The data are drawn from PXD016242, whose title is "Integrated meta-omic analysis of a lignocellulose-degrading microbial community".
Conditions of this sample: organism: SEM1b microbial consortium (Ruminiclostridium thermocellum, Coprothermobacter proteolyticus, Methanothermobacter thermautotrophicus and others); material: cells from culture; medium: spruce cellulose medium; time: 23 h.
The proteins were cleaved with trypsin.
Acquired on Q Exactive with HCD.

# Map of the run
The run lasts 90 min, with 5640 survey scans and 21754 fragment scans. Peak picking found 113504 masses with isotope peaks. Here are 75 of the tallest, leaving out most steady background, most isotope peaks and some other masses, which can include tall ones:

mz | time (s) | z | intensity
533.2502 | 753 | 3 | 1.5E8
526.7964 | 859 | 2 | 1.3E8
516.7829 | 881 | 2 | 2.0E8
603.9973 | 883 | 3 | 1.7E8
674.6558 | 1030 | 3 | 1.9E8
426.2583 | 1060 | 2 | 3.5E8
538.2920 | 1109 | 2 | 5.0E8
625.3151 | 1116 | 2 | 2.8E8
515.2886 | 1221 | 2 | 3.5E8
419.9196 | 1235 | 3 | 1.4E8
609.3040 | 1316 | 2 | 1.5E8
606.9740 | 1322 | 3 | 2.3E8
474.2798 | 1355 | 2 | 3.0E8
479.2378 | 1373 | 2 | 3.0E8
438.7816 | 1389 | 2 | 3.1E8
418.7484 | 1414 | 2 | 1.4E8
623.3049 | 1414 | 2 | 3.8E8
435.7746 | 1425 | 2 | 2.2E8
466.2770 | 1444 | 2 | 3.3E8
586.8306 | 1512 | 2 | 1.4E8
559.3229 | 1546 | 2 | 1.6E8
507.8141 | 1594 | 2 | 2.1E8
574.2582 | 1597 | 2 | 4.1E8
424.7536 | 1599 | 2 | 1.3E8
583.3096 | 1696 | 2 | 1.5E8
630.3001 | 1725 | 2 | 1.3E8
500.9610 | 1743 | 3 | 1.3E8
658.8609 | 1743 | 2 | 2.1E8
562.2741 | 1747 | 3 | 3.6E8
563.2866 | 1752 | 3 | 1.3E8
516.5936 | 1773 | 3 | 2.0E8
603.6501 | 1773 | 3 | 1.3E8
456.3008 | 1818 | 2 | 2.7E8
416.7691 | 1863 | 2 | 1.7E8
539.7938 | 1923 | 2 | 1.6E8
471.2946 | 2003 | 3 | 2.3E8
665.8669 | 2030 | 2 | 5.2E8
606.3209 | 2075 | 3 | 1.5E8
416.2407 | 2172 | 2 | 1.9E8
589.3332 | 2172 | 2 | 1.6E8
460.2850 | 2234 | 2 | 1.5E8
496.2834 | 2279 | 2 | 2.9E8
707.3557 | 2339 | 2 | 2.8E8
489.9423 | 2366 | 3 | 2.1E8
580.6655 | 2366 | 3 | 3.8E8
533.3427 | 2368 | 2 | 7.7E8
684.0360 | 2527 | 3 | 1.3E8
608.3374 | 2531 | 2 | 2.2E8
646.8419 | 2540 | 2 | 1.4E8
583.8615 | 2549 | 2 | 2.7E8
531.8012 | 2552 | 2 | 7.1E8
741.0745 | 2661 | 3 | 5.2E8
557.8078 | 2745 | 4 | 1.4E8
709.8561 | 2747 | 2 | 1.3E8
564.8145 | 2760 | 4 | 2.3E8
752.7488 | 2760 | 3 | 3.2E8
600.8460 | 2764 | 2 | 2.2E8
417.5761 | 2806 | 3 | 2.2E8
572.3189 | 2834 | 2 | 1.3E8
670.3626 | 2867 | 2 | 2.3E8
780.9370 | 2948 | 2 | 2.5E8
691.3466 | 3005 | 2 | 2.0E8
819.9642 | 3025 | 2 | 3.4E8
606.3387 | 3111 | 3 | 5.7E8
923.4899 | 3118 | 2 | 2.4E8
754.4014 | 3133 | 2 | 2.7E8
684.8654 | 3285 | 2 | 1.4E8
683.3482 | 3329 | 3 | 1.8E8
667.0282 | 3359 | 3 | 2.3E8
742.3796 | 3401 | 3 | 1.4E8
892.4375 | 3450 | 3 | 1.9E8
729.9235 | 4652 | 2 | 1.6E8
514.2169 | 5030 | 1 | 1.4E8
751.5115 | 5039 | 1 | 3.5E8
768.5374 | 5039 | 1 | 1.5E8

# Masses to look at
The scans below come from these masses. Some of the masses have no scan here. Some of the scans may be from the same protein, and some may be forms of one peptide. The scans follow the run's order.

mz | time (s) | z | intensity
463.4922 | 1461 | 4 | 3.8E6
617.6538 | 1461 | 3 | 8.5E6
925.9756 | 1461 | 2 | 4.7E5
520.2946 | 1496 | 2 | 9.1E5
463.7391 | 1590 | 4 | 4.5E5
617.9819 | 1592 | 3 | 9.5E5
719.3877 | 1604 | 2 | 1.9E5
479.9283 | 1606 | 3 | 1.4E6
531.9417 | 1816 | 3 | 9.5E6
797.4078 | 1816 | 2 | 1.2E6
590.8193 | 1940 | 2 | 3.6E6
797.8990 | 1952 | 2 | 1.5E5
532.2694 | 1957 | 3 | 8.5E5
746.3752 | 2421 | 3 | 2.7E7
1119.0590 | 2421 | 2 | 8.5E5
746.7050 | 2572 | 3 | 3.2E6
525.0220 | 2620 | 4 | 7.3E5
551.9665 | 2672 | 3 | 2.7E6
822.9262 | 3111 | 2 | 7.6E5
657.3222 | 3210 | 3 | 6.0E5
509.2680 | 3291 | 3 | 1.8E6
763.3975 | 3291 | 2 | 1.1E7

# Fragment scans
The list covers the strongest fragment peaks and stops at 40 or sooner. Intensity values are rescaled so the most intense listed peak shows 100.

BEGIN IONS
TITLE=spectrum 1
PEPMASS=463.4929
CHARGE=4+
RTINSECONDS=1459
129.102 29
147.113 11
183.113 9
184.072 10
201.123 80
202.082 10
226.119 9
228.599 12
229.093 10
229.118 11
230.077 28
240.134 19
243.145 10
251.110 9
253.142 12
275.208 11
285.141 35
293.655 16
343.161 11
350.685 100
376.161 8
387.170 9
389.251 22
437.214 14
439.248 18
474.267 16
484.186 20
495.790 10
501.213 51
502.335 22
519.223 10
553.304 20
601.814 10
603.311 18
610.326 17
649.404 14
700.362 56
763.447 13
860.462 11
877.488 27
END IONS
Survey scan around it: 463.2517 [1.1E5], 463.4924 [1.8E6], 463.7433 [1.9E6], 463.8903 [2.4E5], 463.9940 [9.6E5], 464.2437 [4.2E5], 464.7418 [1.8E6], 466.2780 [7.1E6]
Identified fragments:
147.113  y1 +K
275.208  y2 +K
389.251  y3 +N
502.335  y4 +L
649.404  y5 +F
763.447  y6 +N
877.488  y7 +N
439.248  y7++
495.790  y8++ +I
553.304  y9++ +D
610.326  y10++ +N
519.223  b4
129.102  y1-H2O
860.462  y7-NH3
601.814  y10-NH3++
240.134  b2-H2O
387.170  b3-H2O
501.213  b4-H2O
251.110  b4-H2O++
343.161  int IND
376.161  int NNF
Peptide call: EKM(+15.99)NINDINNFLNKK (almost certain)

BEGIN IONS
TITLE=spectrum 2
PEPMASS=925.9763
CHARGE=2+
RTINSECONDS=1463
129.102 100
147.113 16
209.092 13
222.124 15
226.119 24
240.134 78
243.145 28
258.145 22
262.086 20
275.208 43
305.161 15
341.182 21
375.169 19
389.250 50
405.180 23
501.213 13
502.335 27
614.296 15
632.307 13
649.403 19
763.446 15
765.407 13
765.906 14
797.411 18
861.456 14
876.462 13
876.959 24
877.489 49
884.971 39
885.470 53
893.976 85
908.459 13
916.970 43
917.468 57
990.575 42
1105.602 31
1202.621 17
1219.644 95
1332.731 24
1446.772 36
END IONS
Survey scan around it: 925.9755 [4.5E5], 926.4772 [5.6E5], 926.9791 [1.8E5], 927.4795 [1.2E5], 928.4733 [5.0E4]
The same neutral mass as scan 1, in a different charge state and at about the same time. Shared peaks include scan 1's y1, y2, y3, y4, y5, y6 and y7.
Identified fragments:
147.113  y1 +K
275.208  y2 +K
389.250  y3 +N
502.335  y4 +L
649.403  y5 +F
763.446  y6 +N
877.489  y7 +N
990.575  y8 +I
1105.602  y9 +D
1219.644  y10 +N
1332.731  y11 +I
1446.772  y12 +N
797.411  y13++ +M(+15.99)
861.456  y14++ +K
258.145  b2 +EK
405.180  b3 +M(+15.99)
632.307  b5 +NI
129.102  y1-H2O
1202.621  y10-NH3
765.407  y13-CH4SO++
240.134  b2-H2O
341.182  b3-CH4SO
501.213  b4-H2O
614.296  b5-H2O
893.976  prec-CH4SO++
916.970  prec-H2O++
917.468  prec-NH3++
243.145  int NK
262.086  int M(+15.99)N
375.169  int M(+15.99)NI
765.906  y13-CH4SO++ 13C
Peptide call: EKM(+15.99)NINDINNFLNKK (almost certain)

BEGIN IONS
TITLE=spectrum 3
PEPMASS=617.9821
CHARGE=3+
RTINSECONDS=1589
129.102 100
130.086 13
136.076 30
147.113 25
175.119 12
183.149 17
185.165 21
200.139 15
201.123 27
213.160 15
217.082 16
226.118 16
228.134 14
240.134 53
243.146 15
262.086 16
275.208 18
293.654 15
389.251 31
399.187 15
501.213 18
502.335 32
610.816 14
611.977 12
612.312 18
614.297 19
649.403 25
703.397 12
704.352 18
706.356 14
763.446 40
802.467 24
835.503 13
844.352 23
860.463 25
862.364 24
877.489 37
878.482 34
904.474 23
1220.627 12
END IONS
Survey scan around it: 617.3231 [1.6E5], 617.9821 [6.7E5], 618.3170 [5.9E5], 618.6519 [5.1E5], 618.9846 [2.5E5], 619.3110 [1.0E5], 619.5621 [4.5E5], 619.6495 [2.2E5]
Against scan 1, this peptide measures about 0.98 Da heavier. Shared peaks include scan 1's y1, y2, y3, y4, y5, y6 and y7. Moved by the same mass, divided by the ion's charge: that scan's y10++ to 610.816.
Identified fragments:
147.113  y1 +K
275.208  y2 +K
389.251  y3 +N
502.335  y4 +L
649.403  y5 +F
763.446  y6 +N
877.489  y7 +N
1220.627  y10 +N(+0.98)DI
610.816  y10++
862.364  b7
129.102  y1-H2O
130.086  y1-NH3
860.463  y7-NH3
240.134  b2-H2O
501.213  b4-H2O
614.297  b5-H2O
844.352  b7-H2O
611.977  prec-H2O+++
200.139  int NI-CO
228.134  int NI
243.146  int NK
262.086  int M(+15.99)N
612.312  prec-H2O+++ 13C
Peptide call: EKM(+15.99)NIN(+0.98)DINNFLNKK (highly likely)

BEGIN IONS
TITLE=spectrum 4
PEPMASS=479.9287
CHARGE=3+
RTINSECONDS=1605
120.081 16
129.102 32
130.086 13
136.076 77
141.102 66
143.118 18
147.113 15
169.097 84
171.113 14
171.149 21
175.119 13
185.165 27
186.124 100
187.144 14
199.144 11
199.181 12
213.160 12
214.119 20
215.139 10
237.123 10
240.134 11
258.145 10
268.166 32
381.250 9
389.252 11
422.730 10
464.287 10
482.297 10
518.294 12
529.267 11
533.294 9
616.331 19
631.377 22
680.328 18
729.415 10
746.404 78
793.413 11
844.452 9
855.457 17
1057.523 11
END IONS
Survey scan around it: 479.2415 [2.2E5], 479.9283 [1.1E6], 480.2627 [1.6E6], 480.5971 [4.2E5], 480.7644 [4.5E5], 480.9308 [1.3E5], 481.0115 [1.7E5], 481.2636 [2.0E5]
Identified fragments:
147.113  y1 +K
533.294  y4 +EKE
680.328  y5 +M(+15.99)
793.413  y6 +L
1057.523  y8 +TY
529.267  y8++
169.097  b2 +PA
268.166  b3 +V
381.250  b4 +I
482.297  b5 +T
129.102  y1-H2O
130.086  y1-NH3
258.145  y2-H2O
616.331  y5-CH4SO
729.415  y6-CH4SO
464.287  b5-H2O
141.102  a2
143.118  int AV-CO
171.113  int AV
185.165  int VI-CO
187.144  int IT-CO
213.160  int VI
215.139  int IT
136.076  imm Y
Peptide call: PAVITYLM(+15.99)EKEK (almost certain)

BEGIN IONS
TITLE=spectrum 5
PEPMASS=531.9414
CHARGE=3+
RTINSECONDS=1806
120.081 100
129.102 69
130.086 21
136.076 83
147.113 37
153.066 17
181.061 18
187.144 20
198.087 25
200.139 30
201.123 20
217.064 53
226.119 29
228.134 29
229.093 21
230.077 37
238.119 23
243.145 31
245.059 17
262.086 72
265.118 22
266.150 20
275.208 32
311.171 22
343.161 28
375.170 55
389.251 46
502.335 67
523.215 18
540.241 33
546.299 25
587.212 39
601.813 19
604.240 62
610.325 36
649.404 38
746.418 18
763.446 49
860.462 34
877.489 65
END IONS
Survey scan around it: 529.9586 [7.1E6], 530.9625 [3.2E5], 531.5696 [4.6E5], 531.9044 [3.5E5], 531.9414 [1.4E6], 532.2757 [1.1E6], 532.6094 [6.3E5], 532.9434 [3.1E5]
Against scan 2, this peptide measures about 257.14 Da lighter. Recurring here: that scan's y1, y2, y3, y4, y5, y6 and y7. Shifted by that mass: that scan's b5 to 375.170 (b3 here).
Identified fragments:
147.113  y1 +K
275.208  y2 +K
389.251  y3 +N
502.335  y4 +L
649.404  y5 +F
763.446  y6 +N
877.489  y7 +N
610.325  y10++ +NDI
262.086  b2 +M(+15.99)N
375.170  b3 +I
604.240  b5 +ND
129.102  y1-H2O
130.086  y1-NH3
746.418  y6-NH3
860.462  y7-NH3
601.813  y10-NH3++
198.087  b2-CH4SO
245.059  b2-NH3
311.171  b3-CH4SO
540.241  b5-CH4SO
587.212  b5-NH3
200.139  int NI-CO
228.134  int NI
229.093  int NN
230.077  int ND
243.145  int NK
343.161  int IND
120.081  imm F
Peptide call: M(+15.99)NINDINNFLNKK (almost certain)

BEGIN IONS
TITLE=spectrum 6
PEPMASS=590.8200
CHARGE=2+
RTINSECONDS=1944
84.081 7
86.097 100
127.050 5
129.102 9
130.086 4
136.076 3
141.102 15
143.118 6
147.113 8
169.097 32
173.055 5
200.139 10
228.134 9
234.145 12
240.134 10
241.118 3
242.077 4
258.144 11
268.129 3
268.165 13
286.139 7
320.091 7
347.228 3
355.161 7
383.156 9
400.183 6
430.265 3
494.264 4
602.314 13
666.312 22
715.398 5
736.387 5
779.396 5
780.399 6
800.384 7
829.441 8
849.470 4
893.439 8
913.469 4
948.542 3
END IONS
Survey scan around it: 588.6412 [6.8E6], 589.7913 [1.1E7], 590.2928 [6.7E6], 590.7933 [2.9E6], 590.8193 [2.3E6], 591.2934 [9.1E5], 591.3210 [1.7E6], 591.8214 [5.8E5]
Compared with scan 4, this peptide measures about 257.14 Da lighter. The peaks in common include that scan's b2, b3 and y1. Moved by the same mass: that scan's y8 to 800.384 (y6 here).
Identified fragments:
147.113  y1 +K
800.384  y6
913.469  y7 +I
169.097  b2 +PA
268.165  b3 +V
129.102  y1-H2O
130.086  y1-NH3
258.144  y2-H2O
736.387  y6-CH4SO
849.470  y7-CH4SO
948.542  y8-CH4SO
141.102  a2
84.081  imm K-NH3
86.097  imm L/I
136.076  imm Y
Peptide call: PAVITYLM(+15.99)EK (more likely than not)

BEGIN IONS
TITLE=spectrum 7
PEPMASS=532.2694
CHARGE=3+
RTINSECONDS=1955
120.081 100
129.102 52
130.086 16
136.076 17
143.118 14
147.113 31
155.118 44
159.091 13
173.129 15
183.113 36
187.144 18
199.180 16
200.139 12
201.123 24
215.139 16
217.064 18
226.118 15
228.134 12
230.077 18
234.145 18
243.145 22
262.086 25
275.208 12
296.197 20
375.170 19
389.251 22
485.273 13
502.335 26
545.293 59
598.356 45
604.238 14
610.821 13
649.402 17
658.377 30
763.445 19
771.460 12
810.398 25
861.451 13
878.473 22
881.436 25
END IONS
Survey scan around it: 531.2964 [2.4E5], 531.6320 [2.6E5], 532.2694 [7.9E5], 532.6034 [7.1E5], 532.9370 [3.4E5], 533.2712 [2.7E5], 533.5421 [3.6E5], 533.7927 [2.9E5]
Relative to scan 5, this peptide measures about 0.98 Da heavier. Shared peaks include that scan's b3, b5, y1, y2, y3, y4, y5 and y6. Moved by the same mass, divided by the ion's charge: scan 5's y7 to 878.473, y10++ to 610.821.
Identified fragments:
147.113  y1 +K
275.208  y2 +K
389.251  y3 +N
502.335  y4 +L
649.402  y5 +F
763.445  y6 +N
878.473  y7 +N(+0.98)
610.821  y10++ +NDI
262.086  b2 +M(+15.99)N
375.170  b3 +I
604.238  b5 +ND
129.102  y1-H2O
130.086  y1-NH3
861.451  y7-NH3
200.139  int NI-CO
228.134  int NI
230.077  int ND
243.145  int NK
120.081  imm F
Peptide call: M(+15.99)NINDIN(+0.98)NFLNKK (highly likely)

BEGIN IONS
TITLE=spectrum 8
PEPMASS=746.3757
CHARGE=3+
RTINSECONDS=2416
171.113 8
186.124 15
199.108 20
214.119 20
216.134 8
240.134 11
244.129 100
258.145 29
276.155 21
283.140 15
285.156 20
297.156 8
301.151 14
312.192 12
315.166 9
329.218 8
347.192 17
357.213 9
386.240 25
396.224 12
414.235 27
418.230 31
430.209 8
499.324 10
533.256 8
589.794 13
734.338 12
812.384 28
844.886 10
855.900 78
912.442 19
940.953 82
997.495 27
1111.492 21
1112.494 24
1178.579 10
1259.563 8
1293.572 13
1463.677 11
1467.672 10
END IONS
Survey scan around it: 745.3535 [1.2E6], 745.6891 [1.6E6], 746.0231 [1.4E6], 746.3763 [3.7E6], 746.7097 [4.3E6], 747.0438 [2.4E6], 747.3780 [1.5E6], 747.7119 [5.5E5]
Identified fragments:
276.155  y2 +EK
347.192  y3 +A
418.230  y4 +A
533.256  y5 +D
1178.579  y10
589.794  y10++
1467.672  y13 +SSD
734.338  y13++
812.384  y15++ +GV
855.900  y16++ +S
912.442  y17++ +I
940.953  y18++ +G
997.495  y19++ +L
244.129  b3 +SGV
357.213  b4 +L
414.235  b5 +G
258.145  y2-H2O
396.224  b5-H2O
216.134  a3
329.218  a4
386.240  a5
171.113  int LG
315.166  int GISG
Peptide call: SGVLGISGVSSDFRDVQDAAEK (almost certain)

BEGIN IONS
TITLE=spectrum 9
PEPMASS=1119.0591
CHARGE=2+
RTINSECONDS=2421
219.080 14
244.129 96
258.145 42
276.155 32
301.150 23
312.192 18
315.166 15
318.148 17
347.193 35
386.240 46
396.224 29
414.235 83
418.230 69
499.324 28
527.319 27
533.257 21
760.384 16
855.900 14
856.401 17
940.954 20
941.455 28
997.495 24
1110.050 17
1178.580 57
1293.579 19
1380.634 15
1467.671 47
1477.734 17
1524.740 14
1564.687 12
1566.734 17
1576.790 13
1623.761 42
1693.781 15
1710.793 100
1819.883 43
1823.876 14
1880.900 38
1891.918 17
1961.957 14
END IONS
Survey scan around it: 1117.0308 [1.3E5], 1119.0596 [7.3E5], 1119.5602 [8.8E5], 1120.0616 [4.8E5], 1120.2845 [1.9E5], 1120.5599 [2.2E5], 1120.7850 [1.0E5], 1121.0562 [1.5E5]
Same neutral mass as scan 8, in a different charge state and at about the same time. Shared peaks include scan 8's y3, y4, y5, y10, y13, y16++, y18++ and y19++.
Identified fragments:
276.155  y2 +EK
347.193  y3 +A
418.230  y4 +A
533.257  y5 +D
760.384  y7 +VQ
1178.580  y10 +FRD
1380.634  y12 +SD
1467.671  y13 +S
1566.734  y14 +V
1623.761  y15 +G
1710.793  y16 +S
855.900  y16++
1823.876  y17 +I
1880.900  y18 +G
940.954  y18++
997.495  y19++ +L
244.129  b3 +SGV
414.235  b5 +LG
527.319  b6 +I
1477.734  b15
1576.790  b16 +V
1819.883  b18 +QD
1961.957  b20 +AA
258.145  y2-H2O
396.224  b5-H2O
386.240  a5
499.324  a6
1110.050  prec-H2O++
315.166  int GISG
856.401  y16++ 13C
941.455  y18++ 13C
Peptide call: SGVLGISGVSSDFRDVQDAAEK (almost certain)

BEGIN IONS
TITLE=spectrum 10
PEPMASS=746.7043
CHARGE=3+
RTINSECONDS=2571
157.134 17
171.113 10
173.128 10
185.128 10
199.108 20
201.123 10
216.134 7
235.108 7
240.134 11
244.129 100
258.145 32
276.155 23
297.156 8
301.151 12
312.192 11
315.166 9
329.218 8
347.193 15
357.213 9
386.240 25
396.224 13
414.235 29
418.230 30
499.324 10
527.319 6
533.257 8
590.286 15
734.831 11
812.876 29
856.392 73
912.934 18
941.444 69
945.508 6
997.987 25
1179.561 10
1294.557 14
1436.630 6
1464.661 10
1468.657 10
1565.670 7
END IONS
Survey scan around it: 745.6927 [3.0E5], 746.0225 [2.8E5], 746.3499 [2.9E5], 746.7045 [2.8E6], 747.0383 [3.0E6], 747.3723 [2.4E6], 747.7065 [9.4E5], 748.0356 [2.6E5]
Relative to scan 8, the neutral mass is about 0.99 Da heavier. The peaks in common include that scan's b3, b4, b5, y2, y3, y4 and y5. Shifted by that mass, divided by the ion's charge: that scan's y10 to 1179.561, y10++ to 590.286, y13 to 1468.657, y13++ to 734.831, y15++ to 812.876.
Identified fragments:
276.155  y2 +EK
347.193  y3 +A
418.230  y4 +A
533.257  y5 +D
1179.561  y10
590.286  y10++
1468.657  y13 +SSD
734.831  y13++
812.876  y15++ +GV
856.392  y16++ +S
912.934  y17++ +I
941.444  y18++ +G
997.987  y19++ +L
244.129  b3 +SGV
357.213  b4 +L
414.235  b5 +G
527.319  b6 +I
258.145  y2-H2O
396.224  b5-H2O
216.134  a3
329.218  a4
386.240  a5
499.324  a6
171.113  int LG
173.128  int IS-CO
201.123  int IS
315.166  int GISG
Peptide call: SGVLGISGVSSDFRDVQ(+0.98)DAAEK (highly likely)

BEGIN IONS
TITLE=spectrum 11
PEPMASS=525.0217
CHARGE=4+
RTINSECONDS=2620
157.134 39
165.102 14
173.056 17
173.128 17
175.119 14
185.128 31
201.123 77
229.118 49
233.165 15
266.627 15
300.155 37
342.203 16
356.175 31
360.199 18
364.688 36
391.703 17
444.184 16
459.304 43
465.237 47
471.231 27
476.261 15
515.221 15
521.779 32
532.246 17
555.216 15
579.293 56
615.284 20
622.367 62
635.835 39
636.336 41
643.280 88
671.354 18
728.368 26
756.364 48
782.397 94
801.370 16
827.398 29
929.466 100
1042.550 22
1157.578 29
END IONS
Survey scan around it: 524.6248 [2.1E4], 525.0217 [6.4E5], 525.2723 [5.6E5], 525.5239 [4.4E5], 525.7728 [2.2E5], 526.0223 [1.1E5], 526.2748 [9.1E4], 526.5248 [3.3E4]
Identified fragments:
459.304  y4
622.367  y5 +Y
782.397  y6 +C(+57.02)
391.703  y6++
929.466  y7 +F
465.237  y7++
1042.550  y8 +I
521.779  y8++
1157.578  y9 +D
579.293  y9++
635.835  y10++ +L
671.354  y11++ +A
173.056  b2 +GD
444.184  b4 +DR
515.221  b5 +A
643.280  b6 +Q
756.364  b7 +L
827.398  b8 +A
615.284  a6
728.368  a7
157.134  int LA-CO
185.128  int LA
201.123  int LD-CO
229.118  int LD
300.155  int ALD
342.203  int LDI
471.231  int DRAQ
476.261  int YGVR
636.336  y10++ 13C
Peptide call: GDDRAQLALDIFC(+57.02)YGVRK (almost certain)

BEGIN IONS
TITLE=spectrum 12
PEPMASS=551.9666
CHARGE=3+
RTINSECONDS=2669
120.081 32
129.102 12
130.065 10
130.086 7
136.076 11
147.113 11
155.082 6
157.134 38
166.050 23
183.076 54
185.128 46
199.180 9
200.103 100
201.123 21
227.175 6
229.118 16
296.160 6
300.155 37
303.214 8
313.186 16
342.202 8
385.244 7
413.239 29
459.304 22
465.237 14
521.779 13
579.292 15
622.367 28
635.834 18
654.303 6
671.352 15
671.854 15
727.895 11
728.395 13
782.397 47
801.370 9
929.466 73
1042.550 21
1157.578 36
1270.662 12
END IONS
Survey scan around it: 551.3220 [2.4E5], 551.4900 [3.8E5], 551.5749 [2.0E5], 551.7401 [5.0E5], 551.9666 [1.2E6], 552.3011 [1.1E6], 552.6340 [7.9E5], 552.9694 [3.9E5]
Compared with scan 11, this peptide measures about 443.18 Da lighter. Shared peaks include scan 11's y7, y7++, y8, y8++, y9, y9++, y10++ and y11++. Shifted by that mass: that scan's b6 to 200.103 (b2 here), b7 to 313.186 (b3 here).
Identified fragments:
147.113  y1 +K
303.214  y2 +R
459.304  y4 +GV
622.367  y5 +Y
782.397  y6 +C(+57.02)
929.466  y7 +F
465.237  y7++
1042.550  y8 +I
521.779  y8++
1157.578  y9 +D
579.292  y9++
1270.662  y10 +L
635.834  y10++
671.352  y11++ +A
727.895  y12++ +L
200.103  b2 +AQ
313.186  b3 +L
129.102  y1-H2O
130.086  y1-NH3
183.076  b2-NH3
296.160  b3-NH3
157.134  int LA-CO
185.128  int LA
201.123  int LD-CO
229.118  int LD
300.155  int ALD
342.202  int LDI
413.239  int LALD
120.081  imm F
136.076  imm Y
671.854  y11++ 13C
728.395  y12++ 13C
Peptide call: AQLALDIFC(+57.02)YGVRK (almost certain)

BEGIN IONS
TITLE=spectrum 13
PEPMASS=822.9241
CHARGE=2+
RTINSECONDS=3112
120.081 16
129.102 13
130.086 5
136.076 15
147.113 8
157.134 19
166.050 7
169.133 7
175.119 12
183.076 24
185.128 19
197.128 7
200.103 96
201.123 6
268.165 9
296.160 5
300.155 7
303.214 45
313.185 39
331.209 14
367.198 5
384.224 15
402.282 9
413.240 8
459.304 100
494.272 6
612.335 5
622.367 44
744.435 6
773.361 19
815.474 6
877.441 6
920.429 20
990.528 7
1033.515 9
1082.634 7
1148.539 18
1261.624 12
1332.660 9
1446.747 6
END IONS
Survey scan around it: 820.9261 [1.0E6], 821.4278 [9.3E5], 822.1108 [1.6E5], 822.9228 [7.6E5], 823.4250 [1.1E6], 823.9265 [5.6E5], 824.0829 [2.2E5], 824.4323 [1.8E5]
Compared with scan 12, the neutral mass is about 9.04 Da lighter. The peaks in common include that scan's b2, b3, y1, y2, y4 and y5. Shifted by that mass: that scan's y6 to 773.361, y7 to 920.429, y8 to 1033.515, y9 to 1148.539, y10 to 1261.624.
Identified fragments:
147.113  y1 +K
303.214  y2 +R
402.282  y3 +V
459.304  y4 +G
622.367  y5 +Y
773.361  y6 +C(+47.98)
920.429  y7 +F
1033.515  y8 +I
1148.539  y9 +D
1261.624  y10 +L
1332.660  y11 +A
200.103  b2 +AQ
313.185  b3 +L
384.224  b4 +A
612.335  b6 +LD
129.102  y1-H2O
130.086  y1-NH3
183.076  b2-NH3
296.160  b3-NH3
367.198  b4-NH3
157.134  int LA-CO
185.128  int LA
300.155  int ALD
413.240  int LALD
120.081  imm F
136.076  imm Y
Peptide call: AQLALDIFC(+47.98)YGVRK (highly likely)

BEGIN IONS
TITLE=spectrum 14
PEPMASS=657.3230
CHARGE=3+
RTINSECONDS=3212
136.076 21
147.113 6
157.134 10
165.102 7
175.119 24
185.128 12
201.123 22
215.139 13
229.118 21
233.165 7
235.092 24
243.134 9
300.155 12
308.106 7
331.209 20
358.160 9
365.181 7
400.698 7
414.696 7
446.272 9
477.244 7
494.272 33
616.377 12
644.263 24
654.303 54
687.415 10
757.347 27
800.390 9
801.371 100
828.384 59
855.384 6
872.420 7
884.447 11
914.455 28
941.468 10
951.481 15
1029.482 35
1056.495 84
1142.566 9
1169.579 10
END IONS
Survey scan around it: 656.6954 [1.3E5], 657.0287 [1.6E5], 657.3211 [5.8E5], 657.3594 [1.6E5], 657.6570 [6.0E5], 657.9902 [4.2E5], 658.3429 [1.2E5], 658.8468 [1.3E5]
Identified fragments:
175.119  y1 +R
331.209  y3 +GV
494.272  y4 +Y
654.303  y5 +C(+57.02)
801.371  y6 +F
914.455  y7 +I
1029.482  y8 +D
1142.566  y9 +L
644.263  b6
757.347  b7 +L
828.384  b8 +A
414.696  b8++
941.468  b9 +L
1056.495  b10 +D
1169.579  b11 +I
477.244  y4-NH3
800.390  a8
157.134  int LA-CO
185.128  int LA
201.123  int LD-CO
215.139  int Q(+0.98)L-CO
229.118  int LD
243.134  int Q(+0.98)L
300.155  int ALD
308.106  int FC(+57.02)
136.076  imm Y
Peptide call: GDDRAQ(+0.98)LALDIFC(+57.02)YGVR (highly likely)

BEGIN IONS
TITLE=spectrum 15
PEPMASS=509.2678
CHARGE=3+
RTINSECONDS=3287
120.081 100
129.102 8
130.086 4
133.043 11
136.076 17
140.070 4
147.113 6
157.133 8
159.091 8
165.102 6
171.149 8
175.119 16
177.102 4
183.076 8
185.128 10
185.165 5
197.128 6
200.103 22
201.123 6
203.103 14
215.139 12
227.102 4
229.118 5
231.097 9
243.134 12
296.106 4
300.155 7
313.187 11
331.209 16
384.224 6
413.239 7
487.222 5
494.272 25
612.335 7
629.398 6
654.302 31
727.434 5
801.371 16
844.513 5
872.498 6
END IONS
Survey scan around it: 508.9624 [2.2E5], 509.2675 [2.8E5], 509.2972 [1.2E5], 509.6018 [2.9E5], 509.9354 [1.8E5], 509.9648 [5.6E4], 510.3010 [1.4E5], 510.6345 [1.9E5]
Compared with scan 12, the neutral mass is about 128.10 Da lighter. The peaks in common include scan 12's b2 and b3. Shifted by that mass: that scan's y2 to 175.119 (y1 here), y4 to 331.209 (y3 here), y5 to 494.272 (y4 here), y6 to 654.302 (y5 here), y7 to 801.371 (y6 here).
Identified fragments:
175.119  y1 +R
331.209  y3 +GV
494.272  y4 +Y
654.302  y5 +C(+57.02)
801.371  y6 +F
200.103  b2 +AQ
313.187  b3 +L
384.224  b4 +A
612.335  b6 +LD
183.076  b2-NH3
157.133  int LA-CO
185.128  int LA
201.123  int LD-CO
229.118  int LD
300.155  int ALD
413.239  int LALD
120.081  imm F
133.043  imm C(cam)
136.076  imm Y
Peptide call: AQLALDIFC(+57.02)YGVR (almost certain)

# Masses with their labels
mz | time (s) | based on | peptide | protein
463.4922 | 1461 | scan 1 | EKM(+15.99)NINDINNFLNKK | ackA
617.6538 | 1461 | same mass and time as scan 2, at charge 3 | EKM(+15.99)NINDINNFLNKK | ackA
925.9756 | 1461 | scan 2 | EKM(+15.99)NINDINNFLNKK | ackA
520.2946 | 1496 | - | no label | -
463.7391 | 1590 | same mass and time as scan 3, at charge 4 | EKM(+15.99)NIN(+0.98)DINNFLNKK | ackA
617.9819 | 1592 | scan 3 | EKM(+15.99)NIN(+0.98)DINNFLNKK | ackA
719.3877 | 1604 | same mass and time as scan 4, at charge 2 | PAVITYLM(+15.99)EKEK | ackA
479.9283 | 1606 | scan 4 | PAVITYLM(+15.99)EKEK | ackA
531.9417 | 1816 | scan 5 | M(+15.99)NINDINNFLNKK | ackA
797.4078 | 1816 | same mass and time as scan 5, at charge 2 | M(+15.99)NINDINNFLNKK | ackA
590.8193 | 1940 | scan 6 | PAVITYLM(+15.99)EK (uncertain) | ackA, if the peptide is right
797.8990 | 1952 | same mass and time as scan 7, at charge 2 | M(+15.99)NINDIN(+0.98)NFLNKK | ackA
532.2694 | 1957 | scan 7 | M(+15.99)NINDIN(+0.98)NFLNKK | ackA
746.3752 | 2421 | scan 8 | SGVLGISGVSSDFRDVQDAAEK | ackA
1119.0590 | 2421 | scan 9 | SGVLGISGVSSDFRDVQDAAEK | ackA
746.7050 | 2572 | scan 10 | SGVLGISGVSSDFRDVQ(+0.98)DAAEK | ackA
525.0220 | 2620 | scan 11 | GDDRAQLALDIFC(+57.02)YGVRK | ackA
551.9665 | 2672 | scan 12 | AQLALDIFC(+57.02)YGVRK | ackA
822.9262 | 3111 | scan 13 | AQLALDIFC(+47.98)YGVRK | ackA
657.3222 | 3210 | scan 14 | GDDRAQ(+0.98)LALDIFC(+57.02)YGVR | ackA
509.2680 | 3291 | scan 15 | AQLALDIFC(+57.02)YGVR | ackA
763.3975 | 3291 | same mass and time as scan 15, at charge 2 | AQLALDIFC(+57.02)YGVR | ackA

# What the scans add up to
- Scans 1, 2, 3, 4, 5, 7, 8, 9, 10, 11, 12, 13, 14 and 15: 8 peptides of Acetate kinase (ackA, O52594, Acetivibrio thermocellus). These scans cover residues 247-311 of its 399 residues. Scan 6 may belong here too.